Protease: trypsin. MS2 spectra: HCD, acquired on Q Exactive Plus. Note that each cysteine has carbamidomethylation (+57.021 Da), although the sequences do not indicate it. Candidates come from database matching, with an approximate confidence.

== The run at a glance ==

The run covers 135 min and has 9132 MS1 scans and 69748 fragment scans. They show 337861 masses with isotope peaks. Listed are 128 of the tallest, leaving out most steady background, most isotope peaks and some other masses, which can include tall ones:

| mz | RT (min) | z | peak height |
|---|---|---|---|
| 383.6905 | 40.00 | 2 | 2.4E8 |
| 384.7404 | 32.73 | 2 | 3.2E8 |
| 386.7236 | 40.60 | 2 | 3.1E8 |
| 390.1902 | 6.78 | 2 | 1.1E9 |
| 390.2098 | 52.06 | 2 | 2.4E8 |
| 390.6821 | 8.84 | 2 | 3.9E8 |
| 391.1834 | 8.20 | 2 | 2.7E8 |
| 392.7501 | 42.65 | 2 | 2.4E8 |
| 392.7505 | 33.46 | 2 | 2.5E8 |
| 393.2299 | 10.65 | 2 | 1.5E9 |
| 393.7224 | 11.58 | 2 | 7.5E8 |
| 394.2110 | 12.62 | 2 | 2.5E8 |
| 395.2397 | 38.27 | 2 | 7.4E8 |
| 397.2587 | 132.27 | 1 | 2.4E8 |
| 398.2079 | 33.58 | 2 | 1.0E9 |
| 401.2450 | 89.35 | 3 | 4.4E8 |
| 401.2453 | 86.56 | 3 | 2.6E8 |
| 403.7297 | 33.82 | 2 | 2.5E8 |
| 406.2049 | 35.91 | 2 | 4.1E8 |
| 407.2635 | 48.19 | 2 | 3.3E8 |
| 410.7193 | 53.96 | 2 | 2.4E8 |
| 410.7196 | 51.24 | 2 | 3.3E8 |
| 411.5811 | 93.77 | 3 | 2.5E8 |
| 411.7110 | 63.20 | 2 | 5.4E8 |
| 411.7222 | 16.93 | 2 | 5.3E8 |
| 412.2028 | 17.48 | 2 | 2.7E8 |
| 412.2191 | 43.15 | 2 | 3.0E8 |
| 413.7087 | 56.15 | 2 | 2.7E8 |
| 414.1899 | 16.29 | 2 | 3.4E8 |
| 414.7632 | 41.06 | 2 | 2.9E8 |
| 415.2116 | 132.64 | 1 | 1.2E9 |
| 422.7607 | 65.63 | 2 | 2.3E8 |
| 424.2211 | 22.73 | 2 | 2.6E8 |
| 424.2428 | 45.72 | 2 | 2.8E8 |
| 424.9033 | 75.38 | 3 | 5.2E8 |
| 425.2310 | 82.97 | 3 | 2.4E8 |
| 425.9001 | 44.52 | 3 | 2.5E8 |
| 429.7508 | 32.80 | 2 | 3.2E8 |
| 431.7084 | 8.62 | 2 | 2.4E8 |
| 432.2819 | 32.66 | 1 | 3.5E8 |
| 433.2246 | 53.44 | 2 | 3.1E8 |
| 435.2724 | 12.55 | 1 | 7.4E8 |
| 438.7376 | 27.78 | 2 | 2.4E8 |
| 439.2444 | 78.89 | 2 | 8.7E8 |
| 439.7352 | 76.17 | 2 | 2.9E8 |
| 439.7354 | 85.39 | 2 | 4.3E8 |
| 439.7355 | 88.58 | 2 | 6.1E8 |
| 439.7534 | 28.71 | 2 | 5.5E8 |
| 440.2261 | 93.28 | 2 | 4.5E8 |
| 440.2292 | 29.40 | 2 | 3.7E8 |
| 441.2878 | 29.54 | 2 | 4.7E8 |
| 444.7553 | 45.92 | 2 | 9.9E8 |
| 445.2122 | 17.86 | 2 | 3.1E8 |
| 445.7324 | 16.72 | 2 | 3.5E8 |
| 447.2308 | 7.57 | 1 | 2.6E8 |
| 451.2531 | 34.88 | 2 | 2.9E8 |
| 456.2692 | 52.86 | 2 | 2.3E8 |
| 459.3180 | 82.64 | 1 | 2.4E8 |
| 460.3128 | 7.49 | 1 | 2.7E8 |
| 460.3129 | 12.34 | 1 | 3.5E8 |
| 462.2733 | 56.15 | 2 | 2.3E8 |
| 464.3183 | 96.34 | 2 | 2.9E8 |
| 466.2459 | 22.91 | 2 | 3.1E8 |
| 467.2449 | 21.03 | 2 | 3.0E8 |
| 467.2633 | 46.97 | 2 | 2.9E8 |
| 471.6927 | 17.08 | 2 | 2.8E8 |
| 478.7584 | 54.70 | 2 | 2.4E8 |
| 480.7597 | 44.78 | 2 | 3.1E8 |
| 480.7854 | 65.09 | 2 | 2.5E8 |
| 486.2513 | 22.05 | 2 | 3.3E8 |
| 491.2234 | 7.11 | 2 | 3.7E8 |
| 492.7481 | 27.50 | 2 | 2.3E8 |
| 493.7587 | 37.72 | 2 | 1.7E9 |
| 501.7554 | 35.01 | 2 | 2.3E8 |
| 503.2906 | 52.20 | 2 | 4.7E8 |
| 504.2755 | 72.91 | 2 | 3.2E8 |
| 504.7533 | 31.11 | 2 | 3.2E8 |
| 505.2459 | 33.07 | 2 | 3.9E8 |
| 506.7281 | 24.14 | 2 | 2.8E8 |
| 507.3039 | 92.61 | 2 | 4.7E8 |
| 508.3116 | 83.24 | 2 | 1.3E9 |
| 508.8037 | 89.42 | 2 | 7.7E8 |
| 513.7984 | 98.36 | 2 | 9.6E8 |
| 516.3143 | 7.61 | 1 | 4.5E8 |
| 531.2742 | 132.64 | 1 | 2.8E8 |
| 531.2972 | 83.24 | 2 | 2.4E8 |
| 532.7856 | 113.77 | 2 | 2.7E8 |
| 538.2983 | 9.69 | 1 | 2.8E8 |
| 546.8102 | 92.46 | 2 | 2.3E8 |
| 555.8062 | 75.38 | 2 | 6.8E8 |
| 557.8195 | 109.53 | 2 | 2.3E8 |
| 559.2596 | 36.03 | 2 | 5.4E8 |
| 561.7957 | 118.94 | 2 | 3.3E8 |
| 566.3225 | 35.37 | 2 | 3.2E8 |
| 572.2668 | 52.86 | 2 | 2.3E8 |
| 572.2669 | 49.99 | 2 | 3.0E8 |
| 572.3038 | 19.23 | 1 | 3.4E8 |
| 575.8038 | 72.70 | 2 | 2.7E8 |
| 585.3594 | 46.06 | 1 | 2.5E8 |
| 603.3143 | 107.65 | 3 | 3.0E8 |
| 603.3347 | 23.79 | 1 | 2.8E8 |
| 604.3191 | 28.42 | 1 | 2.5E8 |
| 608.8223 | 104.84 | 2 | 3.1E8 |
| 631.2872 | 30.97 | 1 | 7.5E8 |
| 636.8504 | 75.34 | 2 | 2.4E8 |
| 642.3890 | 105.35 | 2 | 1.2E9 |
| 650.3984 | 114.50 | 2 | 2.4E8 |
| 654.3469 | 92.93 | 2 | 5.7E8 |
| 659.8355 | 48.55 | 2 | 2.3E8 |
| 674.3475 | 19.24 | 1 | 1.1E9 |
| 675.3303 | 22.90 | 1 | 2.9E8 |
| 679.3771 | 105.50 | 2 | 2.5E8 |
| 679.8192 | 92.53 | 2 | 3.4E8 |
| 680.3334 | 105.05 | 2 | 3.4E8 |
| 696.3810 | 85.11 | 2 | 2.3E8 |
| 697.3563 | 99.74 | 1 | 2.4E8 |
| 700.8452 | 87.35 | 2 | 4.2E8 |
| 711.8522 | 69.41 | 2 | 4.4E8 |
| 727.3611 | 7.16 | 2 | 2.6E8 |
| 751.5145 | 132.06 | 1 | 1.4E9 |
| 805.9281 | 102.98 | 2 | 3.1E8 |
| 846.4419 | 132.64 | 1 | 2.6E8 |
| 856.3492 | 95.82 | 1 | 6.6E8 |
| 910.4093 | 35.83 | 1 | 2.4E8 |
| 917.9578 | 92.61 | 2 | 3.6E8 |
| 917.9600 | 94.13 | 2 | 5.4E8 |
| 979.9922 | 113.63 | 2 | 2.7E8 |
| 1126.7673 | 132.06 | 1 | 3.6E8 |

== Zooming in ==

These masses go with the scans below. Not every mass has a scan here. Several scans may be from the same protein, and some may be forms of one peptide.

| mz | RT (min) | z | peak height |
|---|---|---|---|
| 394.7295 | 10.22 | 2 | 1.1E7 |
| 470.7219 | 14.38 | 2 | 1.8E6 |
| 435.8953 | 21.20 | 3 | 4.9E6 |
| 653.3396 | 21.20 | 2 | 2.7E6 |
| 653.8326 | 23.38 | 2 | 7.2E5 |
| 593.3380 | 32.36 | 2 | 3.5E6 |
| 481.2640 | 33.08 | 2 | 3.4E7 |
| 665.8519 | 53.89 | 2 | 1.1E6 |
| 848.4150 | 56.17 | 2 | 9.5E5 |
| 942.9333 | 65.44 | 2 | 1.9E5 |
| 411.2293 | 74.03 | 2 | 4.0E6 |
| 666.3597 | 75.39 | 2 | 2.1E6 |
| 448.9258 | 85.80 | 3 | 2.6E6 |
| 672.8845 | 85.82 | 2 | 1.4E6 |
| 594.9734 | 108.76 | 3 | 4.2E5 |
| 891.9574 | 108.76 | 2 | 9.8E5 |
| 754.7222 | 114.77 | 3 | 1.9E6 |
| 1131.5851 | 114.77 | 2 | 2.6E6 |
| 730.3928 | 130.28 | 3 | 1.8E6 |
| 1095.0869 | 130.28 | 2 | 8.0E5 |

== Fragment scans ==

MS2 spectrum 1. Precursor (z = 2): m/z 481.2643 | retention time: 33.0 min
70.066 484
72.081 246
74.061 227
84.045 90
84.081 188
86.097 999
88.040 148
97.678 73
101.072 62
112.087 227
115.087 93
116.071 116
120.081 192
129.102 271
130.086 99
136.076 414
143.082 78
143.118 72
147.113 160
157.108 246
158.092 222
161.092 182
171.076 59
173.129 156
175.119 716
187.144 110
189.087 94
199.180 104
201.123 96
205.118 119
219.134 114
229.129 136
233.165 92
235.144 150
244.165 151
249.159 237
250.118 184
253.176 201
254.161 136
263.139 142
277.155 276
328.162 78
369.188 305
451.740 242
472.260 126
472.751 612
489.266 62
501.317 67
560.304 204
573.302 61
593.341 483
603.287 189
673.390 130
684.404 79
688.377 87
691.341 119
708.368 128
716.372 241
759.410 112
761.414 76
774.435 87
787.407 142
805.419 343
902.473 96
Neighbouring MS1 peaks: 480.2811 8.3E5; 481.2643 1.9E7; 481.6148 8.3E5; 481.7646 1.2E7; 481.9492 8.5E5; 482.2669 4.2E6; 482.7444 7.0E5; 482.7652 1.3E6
Identified fragments: y1 +R = 175.119, y5 = 593.341, y6 +N(deam) = 708.368, y7 +P = 805.419, b2 +RP = 254.161, b3 +N(deam) = 369.188, b5 +SF = 603.287, b6 +L = 716.372, b7 +A = 787.407, y1-H2O = 157.108, y1-NH3 = 158.092, y2-NH3 = 229.129, y6-NH3 = 691.341, a6 = 688.377, a7 = 759.410, parent-H2O^2 = 472.260, parent-NH3^2 = 472.751, Imm-P = 70.066, Imm-L/I = 86.097, Imm-R-NH3 = 112.087, Imm-F = 120.081
Leading candidate: RPN(deam)SFLAR
How sure: secure, 99%

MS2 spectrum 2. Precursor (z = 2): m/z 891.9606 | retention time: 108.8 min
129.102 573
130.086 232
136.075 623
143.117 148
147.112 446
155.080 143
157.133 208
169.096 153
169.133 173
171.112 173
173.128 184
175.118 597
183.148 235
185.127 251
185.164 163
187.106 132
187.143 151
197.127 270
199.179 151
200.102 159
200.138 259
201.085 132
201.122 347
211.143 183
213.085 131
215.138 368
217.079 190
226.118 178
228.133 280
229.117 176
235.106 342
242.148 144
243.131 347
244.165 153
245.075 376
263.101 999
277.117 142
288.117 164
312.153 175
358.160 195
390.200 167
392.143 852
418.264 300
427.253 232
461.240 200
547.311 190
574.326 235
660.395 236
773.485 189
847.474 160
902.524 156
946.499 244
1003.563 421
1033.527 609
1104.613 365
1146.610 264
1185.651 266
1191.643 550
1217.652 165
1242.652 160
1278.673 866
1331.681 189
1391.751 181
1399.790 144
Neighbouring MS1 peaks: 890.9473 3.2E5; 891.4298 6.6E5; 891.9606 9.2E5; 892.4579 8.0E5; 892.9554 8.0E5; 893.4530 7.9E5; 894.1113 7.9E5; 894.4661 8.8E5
Identified fragments: y1 +K = 147.112, y4 +TGI = 418.264, y5 +E = 547.311, y6 +L = 660.395, y8 +EL = 902.524, y9 +T = 1003.563, y10 +T = 1104.613, y11 +S = 1191.643, y12 +S = 1278.673, y13 +L = 1391.751, b2 +FD = 263.101, b3 +E = 392.143, y1-H2O = 129.102, y1-NH3 = 130.086, a2 = 235.106, ETG internal = 288.117, DEL internal = 358.160
Leading candidate: FDELSSTTELLETGIK
How sure: probable, 90%

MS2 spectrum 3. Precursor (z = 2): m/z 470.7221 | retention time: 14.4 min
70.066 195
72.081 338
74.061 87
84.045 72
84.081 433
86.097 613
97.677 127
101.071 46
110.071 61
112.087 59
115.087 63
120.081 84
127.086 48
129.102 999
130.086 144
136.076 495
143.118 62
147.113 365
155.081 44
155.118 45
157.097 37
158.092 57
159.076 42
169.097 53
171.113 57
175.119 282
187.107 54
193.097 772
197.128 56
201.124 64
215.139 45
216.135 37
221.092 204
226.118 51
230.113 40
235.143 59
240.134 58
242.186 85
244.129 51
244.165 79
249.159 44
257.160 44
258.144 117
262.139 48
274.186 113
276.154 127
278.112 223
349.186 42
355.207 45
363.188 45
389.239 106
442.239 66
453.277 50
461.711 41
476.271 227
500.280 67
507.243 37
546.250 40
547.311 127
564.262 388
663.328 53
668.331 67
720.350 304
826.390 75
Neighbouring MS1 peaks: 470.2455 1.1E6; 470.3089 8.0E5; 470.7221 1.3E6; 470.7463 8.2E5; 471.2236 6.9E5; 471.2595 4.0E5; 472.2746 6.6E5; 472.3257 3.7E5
Identified fragments: y1 +K = 147.113, y2 +D = 262.139, y3 +T = 363.188, y5 +GS = 507.243, y6 +G = 564.262, y7 +V = 663.328, y8 +G = 720.350, b2 +GY = 221.092, b3 +G = 278.112, y1-H2O = 129.102, y1-NH3 = 130.086, y2-H2O = 244.129, y6-H2O = 546.250, a2 = 193.097, parent-H2O^2 = 461.711, Imm-V = 72.081, Imm-T = 74.061, Imm-K-NH3 = 84.081, Imm-Y = 136.076
Leading candidate: GYGVGGSTDK
How sure: secure, 99%

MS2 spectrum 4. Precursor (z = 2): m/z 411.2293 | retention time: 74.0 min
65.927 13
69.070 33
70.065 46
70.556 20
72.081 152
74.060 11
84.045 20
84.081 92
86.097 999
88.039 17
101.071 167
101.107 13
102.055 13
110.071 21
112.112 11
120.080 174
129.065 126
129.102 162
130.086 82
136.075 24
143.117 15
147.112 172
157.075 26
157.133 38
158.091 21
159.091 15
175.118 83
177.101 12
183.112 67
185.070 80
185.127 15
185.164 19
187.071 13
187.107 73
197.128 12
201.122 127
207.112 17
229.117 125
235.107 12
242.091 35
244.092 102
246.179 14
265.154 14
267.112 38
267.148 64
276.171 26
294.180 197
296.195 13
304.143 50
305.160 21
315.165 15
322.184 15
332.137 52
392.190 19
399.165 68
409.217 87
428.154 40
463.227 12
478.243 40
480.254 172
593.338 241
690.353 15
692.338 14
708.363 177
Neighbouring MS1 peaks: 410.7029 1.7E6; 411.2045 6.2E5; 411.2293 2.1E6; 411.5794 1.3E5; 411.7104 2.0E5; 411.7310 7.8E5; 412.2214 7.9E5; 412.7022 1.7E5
Identified fragments: y1 +R = 175.118, y2 +F = 322.184, y3 +S = 409.217, y4 +A = 480.254, y5 +L = 593.338, y6 +D = 708.363, b2 +ID = 229.117, y1-NH3 = 158.091, y2-NH3 = 305.160, y3-NH3 = 392.190, y4-NH3 = 463.227, y6-H2O = 690.353, a2 = 201.122, LA-CO internal = 157.133, LA internal = 185.127, SF-CO internal = 207.112, SF internal = 235.107, Imm-L/I = 86.097, Imm-D = 88.039, Imm-F = 120.080
Leading candidate: IDLASFR
How sure: secure, 99%

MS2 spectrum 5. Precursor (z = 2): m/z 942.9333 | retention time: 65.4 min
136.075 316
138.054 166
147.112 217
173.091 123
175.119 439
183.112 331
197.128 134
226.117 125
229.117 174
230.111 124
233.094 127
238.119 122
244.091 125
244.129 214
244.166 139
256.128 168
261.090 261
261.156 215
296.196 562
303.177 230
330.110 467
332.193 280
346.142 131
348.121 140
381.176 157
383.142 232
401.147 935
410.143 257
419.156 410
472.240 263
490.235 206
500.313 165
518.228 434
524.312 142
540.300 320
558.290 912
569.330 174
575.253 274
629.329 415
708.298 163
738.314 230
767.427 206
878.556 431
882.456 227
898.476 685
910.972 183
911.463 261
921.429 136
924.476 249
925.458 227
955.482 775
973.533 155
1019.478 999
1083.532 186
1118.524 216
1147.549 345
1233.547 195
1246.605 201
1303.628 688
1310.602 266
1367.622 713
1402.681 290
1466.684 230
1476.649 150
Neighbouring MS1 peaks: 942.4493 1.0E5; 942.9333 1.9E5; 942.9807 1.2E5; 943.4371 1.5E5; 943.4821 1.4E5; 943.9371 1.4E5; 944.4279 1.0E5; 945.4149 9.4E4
Identified fragments: y1 +R = 175.119, y6 = 708.298, y9 +PTL = 1019.478, y10 +Q = 1147.549, y11 +Y = 1310.602, y12 +G = 1367.622, y13 +V = 1466.684, b2 +M(diox)P = 261.090, b3 +S = 348.121, b4 +A = 419.156, b5 +V = 518.228, b6 +G = 575.253, b7 +Y = 738.314, y9-CH4SO = 955.482, y11-CH4SO = 1246.605, y12-CH4SO = 1303.628, b3-H2O = 330.110, b4-H2O = 401.147, a2 = 233.094, a5 = 490.235, PSA-H2O internal = 238.119, PSA internal = 256.128, Imm-Y = 136.075
Leading candidate: M(diox)PSAVGYQPTLAEEM(ox)GR
How sure: probable, 85%

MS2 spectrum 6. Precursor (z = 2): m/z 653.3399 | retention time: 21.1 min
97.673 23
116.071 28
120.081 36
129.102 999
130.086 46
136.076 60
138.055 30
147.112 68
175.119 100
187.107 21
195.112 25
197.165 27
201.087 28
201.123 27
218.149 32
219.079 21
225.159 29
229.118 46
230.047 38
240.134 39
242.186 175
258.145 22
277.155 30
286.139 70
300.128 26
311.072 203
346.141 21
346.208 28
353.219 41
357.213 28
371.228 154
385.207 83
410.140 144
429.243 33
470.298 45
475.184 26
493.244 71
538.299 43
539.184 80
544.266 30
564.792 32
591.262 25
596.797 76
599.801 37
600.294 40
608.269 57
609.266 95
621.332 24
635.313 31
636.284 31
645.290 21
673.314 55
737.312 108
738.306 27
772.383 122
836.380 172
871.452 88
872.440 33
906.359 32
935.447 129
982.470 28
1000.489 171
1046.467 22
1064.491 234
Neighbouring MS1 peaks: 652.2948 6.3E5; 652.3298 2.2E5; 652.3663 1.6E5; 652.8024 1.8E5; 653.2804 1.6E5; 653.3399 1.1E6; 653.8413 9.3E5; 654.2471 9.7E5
Identified fragments: y1 +K = 147.112, y2 +A = 218.149, y3 +Q = 346.208, y4 +M(ox) = 493.244, y5 +D = 608.269, y6 +E = 737.312, y7 +V = 836.380, y8 +V = 935.447, y9 +E = 1064.491, y10^2 +K = 596.797, b2 +LK = 242.186, b3 +E = 371.228, b4 +V = 470.298, y1-H2O = 129.102, y1-NH3 = 130.086, y2-NH3 = 201.123, y4-CH4SO = 429.243, y6-CH4SO = 673.314, y7-CH4SO = 772.383, y8-CH4SO = 871.452, y9-CH4SO = 1000.489, b2-NH3 = 225.159, b3-H2O = 353.219, KEV internal = 357.213
Leading candidate: LKEVVEDM(ox)QAK
How sure: secure, 99%

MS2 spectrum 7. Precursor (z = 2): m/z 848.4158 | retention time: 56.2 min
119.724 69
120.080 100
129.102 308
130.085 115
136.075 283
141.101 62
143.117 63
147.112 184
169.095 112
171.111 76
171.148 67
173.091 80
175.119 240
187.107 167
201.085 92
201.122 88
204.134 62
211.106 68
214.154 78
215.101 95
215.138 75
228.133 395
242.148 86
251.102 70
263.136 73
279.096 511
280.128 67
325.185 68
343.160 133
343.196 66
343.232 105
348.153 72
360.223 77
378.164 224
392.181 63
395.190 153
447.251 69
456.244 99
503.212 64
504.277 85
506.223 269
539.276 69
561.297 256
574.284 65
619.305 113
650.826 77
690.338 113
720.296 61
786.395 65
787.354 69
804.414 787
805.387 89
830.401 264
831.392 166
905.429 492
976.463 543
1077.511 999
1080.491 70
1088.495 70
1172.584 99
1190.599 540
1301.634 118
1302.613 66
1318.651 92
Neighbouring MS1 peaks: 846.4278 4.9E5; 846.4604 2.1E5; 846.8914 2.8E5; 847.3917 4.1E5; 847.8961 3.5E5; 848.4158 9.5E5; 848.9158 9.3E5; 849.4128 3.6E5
Identified fragments: y1 +K = 147.112, y3 +NV = 360.223, y4 +S = 447.251, y5 +G = 504.277, y6 +G = 561.297, y7 +E = 690.338, y9 +TN = 905.429, y10 +A = 976.463, y11 +T = 1077.511, y12 +L = 1190.599, y13 +Q = 1318.651, b2 +YD = 279.096, b3 +V = 378.164, b4 +Q = 506.223, b5 +L = 619.305, y1-H2O = 129.102, y1-NH3 = 130.085, y3-NH3 = 343.196, y8-NH3 = 787.354, y12-H2O = 1172.584, y13-NH3 = 1301.634, y13-H2O^2 = 650.826, a2 = 251.102, TA internal = 173.091, DV-CO internal = 187.107, QL-CO internal = 214.154, DV internal = 215.101, LT internal = 215.138, VQ internal = 228.133, QL internal = 242.148, DVQ internal = 343.160, DVQL internal = 456.244, Imm-Y = 136.075
Leading candidate: YDVQLTATNEGGSNVK
How sure: secure, 99%

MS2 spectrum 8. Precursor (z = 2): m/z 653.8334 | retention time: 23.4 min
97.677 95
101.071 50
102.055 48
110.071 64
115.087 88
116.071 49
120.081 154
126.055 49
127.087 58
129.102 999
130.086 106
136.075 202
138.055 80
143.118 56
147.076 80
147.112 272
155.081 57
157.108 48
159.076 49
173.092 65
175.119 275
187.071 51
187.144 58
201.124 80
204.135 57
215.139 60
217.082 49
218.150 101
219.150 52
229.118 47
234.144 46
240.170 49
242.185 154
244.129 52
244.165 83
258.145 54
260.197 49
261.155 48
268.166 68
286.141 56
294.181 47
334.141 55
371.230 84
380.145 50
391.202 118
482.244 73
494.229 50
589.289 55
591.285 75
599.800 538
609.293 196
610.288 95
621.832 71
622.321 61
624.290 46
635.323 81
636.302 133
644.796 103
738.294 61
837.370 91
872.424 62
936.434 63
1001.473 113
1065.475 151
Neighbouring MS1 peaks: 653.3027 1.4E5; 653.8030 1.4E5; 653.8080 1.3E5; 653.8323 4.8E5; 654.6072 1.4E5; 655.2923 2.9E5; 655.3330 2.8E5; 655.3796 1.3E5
Relative to scan 6, the neutral mass is about 0.99 Da heavier. Recurring here: scan 6's b2, b3, y1 and y2. Shifted by that mass: that scan's y4 to 494.229, y6 to 738.294, y7 to 837.370, y8 to 936.434, y9 to 1065.475.
Identified fragments: y1 +K = 147.112, y2 +A = 218.150, y4 +M(ox)Q(deam) = 494.229, y6 +ED = 738.294, y7 +V = 837.370, y8 +V = 936.434, y9 +E = 1065.475, b2 +LK = 242.185, b3 +E = 371.230, y1-H2O = 129.102, y1-NH3 = 130.086, y2-NH3 = 201.124, y9-CH4SO = 1001.473, parent-CH4SO^2 = 621.832, Imm-E = 102.055
Leading candidate: LKEVVEDM(ox)Q(deam)AK
How sure: secure, 99%

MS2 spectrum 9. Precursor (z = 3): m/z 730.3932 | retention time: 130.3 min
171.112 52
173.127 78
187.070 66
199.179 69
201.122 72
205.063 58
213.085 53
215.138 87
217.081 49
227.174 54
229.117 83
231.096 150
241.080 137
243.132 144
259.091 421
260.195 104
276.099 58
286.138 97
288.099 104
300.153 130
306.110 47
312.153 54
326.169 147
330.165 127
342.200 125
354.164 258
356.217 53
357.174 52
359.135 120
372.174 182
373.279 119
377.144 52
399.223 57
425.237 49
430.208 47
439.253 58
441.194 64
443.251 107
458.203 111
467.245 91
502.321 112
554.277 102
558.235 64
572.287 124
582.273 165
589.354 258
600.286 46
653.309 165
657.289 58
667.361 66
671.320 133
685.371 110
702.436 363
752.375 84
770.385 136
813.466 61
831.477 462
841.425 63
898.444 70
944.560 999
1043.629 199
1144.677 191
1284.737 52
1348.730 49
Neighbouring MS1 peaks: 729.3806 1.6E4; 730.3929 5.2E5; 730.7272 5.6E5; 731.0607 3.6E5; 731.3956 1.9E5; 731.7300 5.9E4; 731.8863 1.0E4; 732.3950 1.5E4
Identified fragments: y2 +IK = 260.195, y3 +L = 373.279, y4 +E = 502.321, y5 +S = 589.354, y6 +L = 702.436, y7 +E = 831.477, y8 +L = 944.560, y9 +V = 1043.629, y10 +T = 1144.677, y12 +GM(ox) = 1348.730, b2 +EE = 259.091, b3 +I = 372.174, b5 +LD = 600.286, b6 +A = 671.320, b7 +V = 770.385, b8 +A = 841.425, b9 +G = 898.444, y7-H2O = 813.466, y12-CH4SO = 1284.737, b2-H2O = 241.080, b3-H2O = 354.164, b4-H2O = 467.245, b5-H2O = 582.273, b6-H2O = 653.309, b7-H2O = 752.375, a2 = 231.096, a5 = 572.287, AV internal = 171.112, TV-CO internal = 173.127, DA internal = 187.070, IL-CO internal = 199.179, TV internal = 201.122, GM(ox) internal = 205.063, EI-CO internal = 215.138, SE internal = 217.081, IL internal = 227.174, LD internal = 229.117, EI internal = 243.132, AGM(ox) internal = 276.099, DAV internal = 286.138, GM(ox)T-H2O internal = 288.099, LDA internal = 300.153, GM(ox)T internal = 306.110, ELS-H2O internal = 312.153, ELS internal = 330.165, ILD internal = 342.200, EIL internal = 356.217, DAVA internal = 357.174, AGM(ox)T internal = 377.144, LDAV internal = 399.223, TVLE internal = 443.251
Leading candidate: EEILDAVAGM(ox)TVLELSELIK
How sure: secure, 99%

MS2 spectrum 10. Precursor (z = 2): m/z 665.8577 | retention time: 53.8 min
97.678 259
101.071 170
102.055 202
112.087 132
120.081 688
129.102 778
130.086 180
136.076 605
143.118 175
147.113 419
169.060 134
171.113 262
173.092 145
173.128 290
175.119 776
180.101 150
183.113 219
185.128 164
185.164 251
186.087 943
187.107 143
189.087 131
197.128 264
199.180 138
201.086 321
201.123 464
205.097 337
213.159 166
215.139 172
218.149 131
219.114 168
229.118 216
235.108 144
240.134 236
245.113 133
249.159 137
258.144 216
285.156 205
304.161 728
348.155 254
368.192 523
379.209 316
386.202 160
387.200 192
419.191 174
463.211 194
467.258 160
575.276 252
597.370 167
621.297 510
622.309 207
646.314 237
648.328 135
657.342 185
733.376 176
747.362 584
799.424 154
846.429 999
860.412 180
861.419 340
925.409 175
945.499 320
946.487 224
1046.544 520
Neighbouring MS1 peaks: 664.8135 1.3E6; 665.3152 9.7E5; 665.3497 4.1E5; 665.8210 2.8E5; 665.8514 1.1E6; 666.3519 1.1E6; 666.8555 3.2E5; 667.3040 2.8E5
Identified fragments: y1 +R = 175.119, y2 +E = 304.161, y3 +D = 419.191, y5 +GV = 575.276, y6 +A = 646.314, y7 +T = 747.362, y8 +V = 846.429, y9 +V = 945.499, y10 +T = 1046.544, b2 +AN = 186.087, b3 +V = 285.156, b4 +T = 386.202, b2-NH3 = 169.060, b4-H2O = 368.192, b5-H2O = 467.258, parent-NH3^2 = 657.342, Imm-E = 102.055, Imm-R-NH3 = 112.087
Leading candidate: ANVTVVTAGVDER
How sure: probable, 90%

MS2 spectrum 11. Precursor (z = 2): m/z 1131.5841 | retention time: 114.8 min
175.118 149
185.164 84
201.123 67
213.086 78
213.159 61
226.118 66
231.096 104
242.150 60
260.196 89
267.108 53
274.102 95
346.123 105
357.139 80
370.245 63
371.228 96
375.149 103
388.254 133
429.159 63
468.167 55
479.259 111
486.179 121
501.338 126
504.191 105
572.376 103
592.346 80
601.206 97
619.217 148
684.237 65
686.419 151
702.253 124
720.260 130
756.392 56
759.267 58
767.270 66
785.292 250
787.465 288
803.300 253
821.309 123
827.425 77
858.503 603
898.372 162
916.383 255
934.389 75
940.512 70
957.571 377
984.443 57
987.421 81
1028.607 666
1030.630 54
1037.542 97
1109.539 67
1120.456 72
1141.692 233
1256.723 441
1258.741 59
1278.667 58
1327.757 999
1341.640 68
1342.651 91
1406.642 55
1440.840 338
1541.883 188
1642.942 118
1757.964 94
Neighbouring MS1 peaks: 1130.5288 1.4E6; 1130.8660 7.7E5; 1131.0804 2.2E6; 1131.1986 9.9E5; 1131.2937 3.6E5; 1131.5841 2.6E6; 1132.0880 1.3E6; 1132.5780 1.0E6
Identified fragments: y2 +IK = 260.196, y3 +Q = 388.254, y4 +L = 501.338, y5 +A = 572.376, y6 +N = 686.419, y7 +T = 787.465, y8 +A = 858.503, y9 +V = 957.571, y10 +A = 1028.607, y11 +I = 1141.692, y12 +D = 1256.723, y13 +A = 1327.757, y14 +I = 1440.840, y15 +T = 1541.883, y16 +T = 1642.942, y17 +D = 1757.964, b3 +SGE = 274.102, b4 +T = 375.149, b5 +E = 504.191, b6 +D = 619.217, b7 +T = 720.260, b8 +T = 821.309, b9 +I = 934.389, b11 +AD = 1120.456, y3-H2O = 370.245, y3-NH3 = 371.228, b4-H2O = 357.139, b5-H2O = 486.179, b6-H2O = 601.206, b7-H2O = 702.253, b8-H2O = 803.300, b9-H2O = 916.383, b10-H2O = 987.421, ET-H2O internal = 213.086, ET internal = 231.096, LQ internal = 242.150, TED internal = 346.123
Leading candidate: SGETEDTTIADIAVATNALQIK as its M+1 isotope
How sure: secure, 99%

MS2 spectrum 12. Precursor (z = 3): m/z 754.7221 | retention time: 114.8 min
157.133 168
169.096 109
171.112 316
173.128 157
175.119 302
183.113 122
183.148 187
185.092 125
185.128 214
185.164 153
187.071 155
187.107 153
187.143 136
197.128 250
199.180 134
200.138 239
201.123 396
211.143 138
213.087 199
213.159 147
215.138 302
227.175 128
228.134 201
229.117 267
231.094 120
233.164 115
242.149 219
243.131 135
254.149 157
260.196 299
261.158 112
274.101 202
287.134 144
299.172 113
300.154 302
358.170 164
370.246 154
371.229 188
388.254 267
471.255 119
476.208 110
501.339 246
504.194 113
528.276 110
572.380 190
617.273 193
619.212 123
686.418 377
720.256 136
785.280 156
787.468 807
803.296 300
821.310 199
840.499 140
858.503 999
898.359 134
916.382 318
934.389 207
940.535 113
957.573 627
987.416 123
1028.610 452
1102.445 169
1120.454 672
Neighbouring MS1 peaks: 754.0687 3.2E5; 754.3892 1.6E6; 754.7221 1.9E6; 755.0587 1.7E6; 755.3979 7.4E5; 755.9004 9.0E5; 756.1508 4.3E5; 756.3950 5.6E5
Identified fragments: y2 +IK = 260.196, y3 +Q = 388.254, y4 +L = 501.339, y5 +A = 572.380, y6 +N = 686.418, y7 +T = 787.468, y8 +A = 858.503, y9 +V = 957.573, y10 +A = 1028.610, b3 +SGE = 274.101, b5 +TE = 504.194, b6 +D = 619.212, b7 +T = 720.256, b8 +T = 821.310, b9 +I = 934.389, b11 +AD = 1120.454, y3-H2O = 370.246, y3-NH3 = 371.229, y8-H2O = 840.499, y9-NH3 = 940.535, b8-H2O = 803.296, b9-H2O = 916.382, b10-H2O = 987.416, b11-H2O = 1102.445, IA-CO internal = 157.133, AV internal = 171.112, IA internal = 185.128, GE internal = 187.071, TI-CO internal = 187.143, TI-H2O internal = 197.128, DI-CO internal = 201.123, TI internal = 215.138, DI internal = 229.117, LQ internal = 242.149, ATN internal = 287.134, NAL internal = 299.172, IAD internal = 300.154, ATNA internal = 358.170
Leading candidate: SGETEDTTIADIAVATNALQIK as its M+1 isotope
How sure: secure, 99%

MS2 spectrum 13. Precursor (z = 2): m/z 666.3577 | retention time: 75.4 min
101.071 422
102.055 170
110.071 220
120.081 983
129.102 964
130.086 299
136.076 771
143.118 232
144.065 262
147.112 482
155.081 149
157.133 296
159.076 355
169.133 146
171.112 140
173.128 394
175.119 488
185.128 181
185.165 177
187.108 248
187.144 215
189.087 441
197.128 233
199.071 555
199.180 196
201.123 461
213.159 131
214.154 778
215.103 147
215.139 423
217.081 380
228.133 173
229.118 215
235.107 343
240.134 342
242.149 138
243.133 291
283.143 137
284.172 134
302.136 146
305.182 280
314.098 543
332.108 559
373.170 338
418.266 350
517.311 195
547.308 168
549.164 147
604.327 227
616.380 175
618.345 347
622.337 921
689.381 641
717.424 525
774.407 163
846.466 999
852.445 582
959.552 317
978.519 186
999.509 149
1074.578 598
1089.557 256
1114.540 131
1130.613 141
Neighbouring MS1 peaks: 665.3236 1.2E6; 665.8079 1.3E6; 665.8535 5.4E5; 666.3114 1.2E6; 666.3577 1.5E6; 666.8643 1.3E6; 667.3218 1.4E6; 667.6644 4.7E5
Identified fragments: y1 +R = 175.119, y4 +QIT = 517.311, y5 +V = 616.380, y6 +T = 717.424, y7 +E = 846.466, y8 +I = 959.552, y9 +D = 1074.578, b2 +AS = 159.076, b4 +VD = 373.170, b3-H2O = 240.134, SVD internal = 302.136, Imm-Q = 101.071, Imm-E = 102.055
Leading candidate: ASVDIETVQITR
How sure: probable, 90%

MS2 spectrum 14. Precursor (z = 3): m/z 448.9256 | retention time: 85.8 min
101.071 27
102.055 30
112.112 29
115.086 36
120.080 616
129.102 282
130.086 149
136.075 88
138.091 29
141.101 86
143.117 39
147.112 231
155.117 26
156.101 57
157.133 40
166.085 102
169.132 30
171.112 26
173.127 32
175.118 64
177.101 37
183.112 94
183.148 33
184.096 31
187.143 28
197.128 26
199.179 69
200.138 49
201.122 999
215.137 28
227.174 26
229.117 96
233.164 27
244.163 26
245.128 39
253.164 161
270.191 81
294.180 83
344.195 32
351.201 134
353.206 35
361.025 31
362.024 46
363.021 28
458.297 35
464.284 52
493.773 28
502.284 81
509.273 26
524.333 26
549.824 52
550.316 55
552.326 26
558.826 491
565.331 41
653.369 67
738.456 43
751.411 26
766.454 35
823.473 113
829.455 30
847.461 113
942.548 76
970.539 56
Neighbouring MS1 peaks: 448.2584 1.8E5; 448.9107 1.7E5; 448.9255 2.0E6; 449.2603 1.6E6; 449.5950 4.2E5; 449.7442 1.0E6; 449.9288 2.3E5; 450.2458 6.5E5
Identified fragments: y1 +K = 147.112, y2 +F = 294.180, y3 +G = 351.201, y4 +L = 464.284, y5 +T = 565.331, y8 +PGQ = 847.461, y9^2 +R = 502.284, y10^2 +L = 558.826, b2 +DL = 229.117, y1-H2O = 129.102, y1-NH3 = 130.086, y8-H2O = 829.455, y9-NH3^2 = 493.773, y10-H2O^2 = 549.824, y10-NH3^2 = 550.316, a2 = 201.122, LG-CO internal = 143.117, LG internal = 171.112, TL-CO internal = 187.143, TL-H2O internal = 197.128, LL-CO internal = 199.179, TL internal = 215.137, LL internal = 227.174, LR internal = 270.191, Imm-Q = 101.071, Imm-F = 120.080
Leading candidate: DLLRPGQTLGFK
How sure: secure, 99%

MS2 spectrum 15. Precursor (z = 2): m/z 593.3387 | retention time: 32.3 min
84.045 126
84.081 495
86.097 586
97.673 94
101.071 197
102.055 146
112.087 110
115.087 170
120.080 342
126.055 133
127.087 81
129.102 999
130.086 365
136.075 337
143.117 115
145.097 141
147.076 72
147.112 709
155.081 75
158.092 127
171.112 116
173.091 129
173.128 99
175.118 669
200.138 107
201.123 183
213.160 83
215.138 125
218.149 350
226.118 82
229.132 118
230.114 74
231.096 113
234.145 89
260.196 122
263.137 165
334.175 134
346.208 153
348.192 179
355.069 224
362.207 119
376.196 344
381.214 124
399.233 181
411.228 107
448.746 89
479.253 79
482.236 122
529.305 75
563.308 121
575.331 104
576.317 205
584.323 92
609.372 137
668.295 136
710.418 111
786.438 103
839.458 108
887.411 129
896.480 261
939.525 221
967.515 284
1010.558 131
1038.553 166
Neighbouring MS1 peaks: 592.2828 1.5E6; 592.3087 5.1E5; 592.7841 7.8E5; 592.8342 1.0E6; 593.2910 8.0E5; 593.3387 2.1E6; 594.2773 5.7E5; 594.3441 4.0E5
Identified fragments: y1 +K = 147.112, y2 +A = 218.149, y4 +GA = 346.208, y8 = 786.438, b3 +RLE = 399.233, b5 +PL = 609.372, b6 +T = 710.418, b7 +E = 839.458, b8 +G = 896.480, b8^2 = 448.746, b9 +A = 967.515, b10 +A = 1038.553, y1-H2O = 129.102, y1-NH3 = 130.086, y2-H2O = 200.138, y2-NH3 = 201.123, b7-H2O^2 = 411.228, a9 = 939.525, a10 = 1010.558, parent-NH3^2 = 584.323, Imm-E-H2O = 84.045, Imm-K-NH3 = 84.081, Imm-L/I = 86.097, Imm-E = 102.055, Imm-R-NH3 = 112.087
Leading candidate: RLEPLTEGAAK as its M+1 isotope
How sure: secure, 99%

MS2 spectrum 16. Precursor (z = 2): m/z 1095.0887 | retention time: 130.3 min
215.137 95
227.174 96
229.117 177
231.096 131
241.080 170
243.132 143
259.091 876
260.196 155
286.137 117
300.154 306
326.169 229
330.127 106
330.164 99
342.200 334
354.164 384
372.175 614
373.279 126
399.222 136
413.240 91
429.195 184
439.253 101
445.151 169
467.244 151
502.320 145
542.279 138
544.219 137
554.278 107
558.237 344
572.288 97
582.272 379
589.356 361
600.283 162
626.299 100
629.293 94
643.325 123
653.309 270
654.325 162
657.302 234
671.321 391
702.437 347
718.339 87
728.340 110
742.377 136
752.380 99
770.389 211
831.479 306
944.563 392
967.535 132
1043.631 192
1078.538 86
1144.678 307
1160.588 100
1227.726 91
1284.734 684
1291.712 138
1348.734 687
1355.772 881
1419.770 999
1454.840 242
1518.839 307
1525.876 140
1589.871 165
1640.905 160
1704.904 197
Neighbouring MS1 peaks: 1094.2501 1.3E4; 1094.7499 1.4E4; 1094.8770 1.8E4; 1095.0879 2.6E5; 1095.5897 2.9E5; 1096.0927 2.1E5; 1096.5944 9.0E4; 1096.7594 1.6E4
Same neutral mass as scan 9, in a different charge state and at about the same time. The peaks in common include scan 9's y4, y5, y6, y7, y8, y9, y10 and y12.
Identified fragments: y2 +IK = 260.196, y3 +L = 373.279, y4 +E = 502.320, y5 +S = 589.356, y6 +L = 702.437, y7 +E = 831.479, y8 +L = 944.563, y9 +V = 1043.631, y10 +T = 1144.678, y11 +M(ox) = 1291.712, y12 +G = 1348.734, y13 +A = 1419.770, y14 +V = 1518.839, y15 +A = 1589.871, y16 +D = 1704.904, b2 +EE = 259.091, b3 +I = 372.175, b5 +LD = 600.283, b6 +A = 671.321, b7 +V = 770.389, y12-CH4SO = 1284.734, y13-CH4SO = 1355.772, y14-CH4SO = 1454.840, y15-CH4SO = 1525.876, y16-CH4SO = 1640.905, b2-H2O = 241.080, b3-H2O = 354.164, b4-H2O = 467.244, b5-H2O = 582.272, b6-H2O = 653.309, b7-H2O = 752.380, a2 = 231.096, a5 = 572.288, a6 = 643.325, EI-CO internal = 215.137, IL internal = 227.174, LD internal = 229.117, EI internal = 243.132, DAV internal = 286.137, LDA internal = 300.154, ELS internal = 330.164, ILD internal = 342.200, LDAV internal = 399.222, ILDA internal = 413.240
Leading candidate: EEILDAVAGM(ox)TVLELSELIK
How sure: secure, 99%

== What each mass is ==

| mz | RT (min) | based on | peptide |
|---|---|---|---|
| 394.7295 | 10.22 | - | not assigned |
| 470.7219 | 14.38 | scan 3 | GYGVGGSTDK |
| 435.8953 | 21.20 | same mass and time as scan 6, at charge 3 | LKEVVEDM(ox)QAK |
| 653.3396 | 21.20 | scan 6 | LKEVVEDM(ox)QAK |
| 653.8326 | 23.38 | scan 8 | LKEVVEDM(ox)Q(deam)AK |
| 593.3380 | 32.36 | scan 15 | RLEPLTEGAAK as its M+1 isotope |
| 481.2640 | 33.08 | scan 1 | RPN(deam)SFLAR |
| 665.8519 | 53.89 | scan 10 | ANVTVVTAGVDER |
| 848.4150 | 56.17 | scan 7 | YDVQLTATNEGGSNVK |
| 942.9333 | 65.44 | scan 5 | M(diox)PSAVGYQPTLAEEM(ox)GR |
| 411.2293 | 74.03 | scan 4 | IDLASFR |
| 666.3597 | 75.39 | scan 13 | ASVDIETVQITR |
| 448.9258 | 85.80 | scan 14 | DLLRPGQTLGFK |
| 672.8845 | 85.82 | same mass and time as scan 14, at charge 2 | DLLRPGQTLGFK |
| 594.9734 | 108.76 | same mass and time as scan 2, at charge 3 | FDELSSTTELLETGIK |
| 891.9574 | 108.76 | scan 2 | FDELSSTTELLETGIK |
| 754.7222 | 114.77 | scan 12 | SGETEDTTIADIAVATNALQIK as its M+1 isotope |
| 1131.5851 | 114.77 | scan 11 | SGETEDTTIADIAVATNALQIK as its M+1 isotope |
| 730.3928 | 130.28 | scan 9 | EEILDAVAGM(ox)TVLELSELIK |
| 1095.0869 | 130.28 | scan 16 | EEILDAVAGM(ox)TVLELSELIK |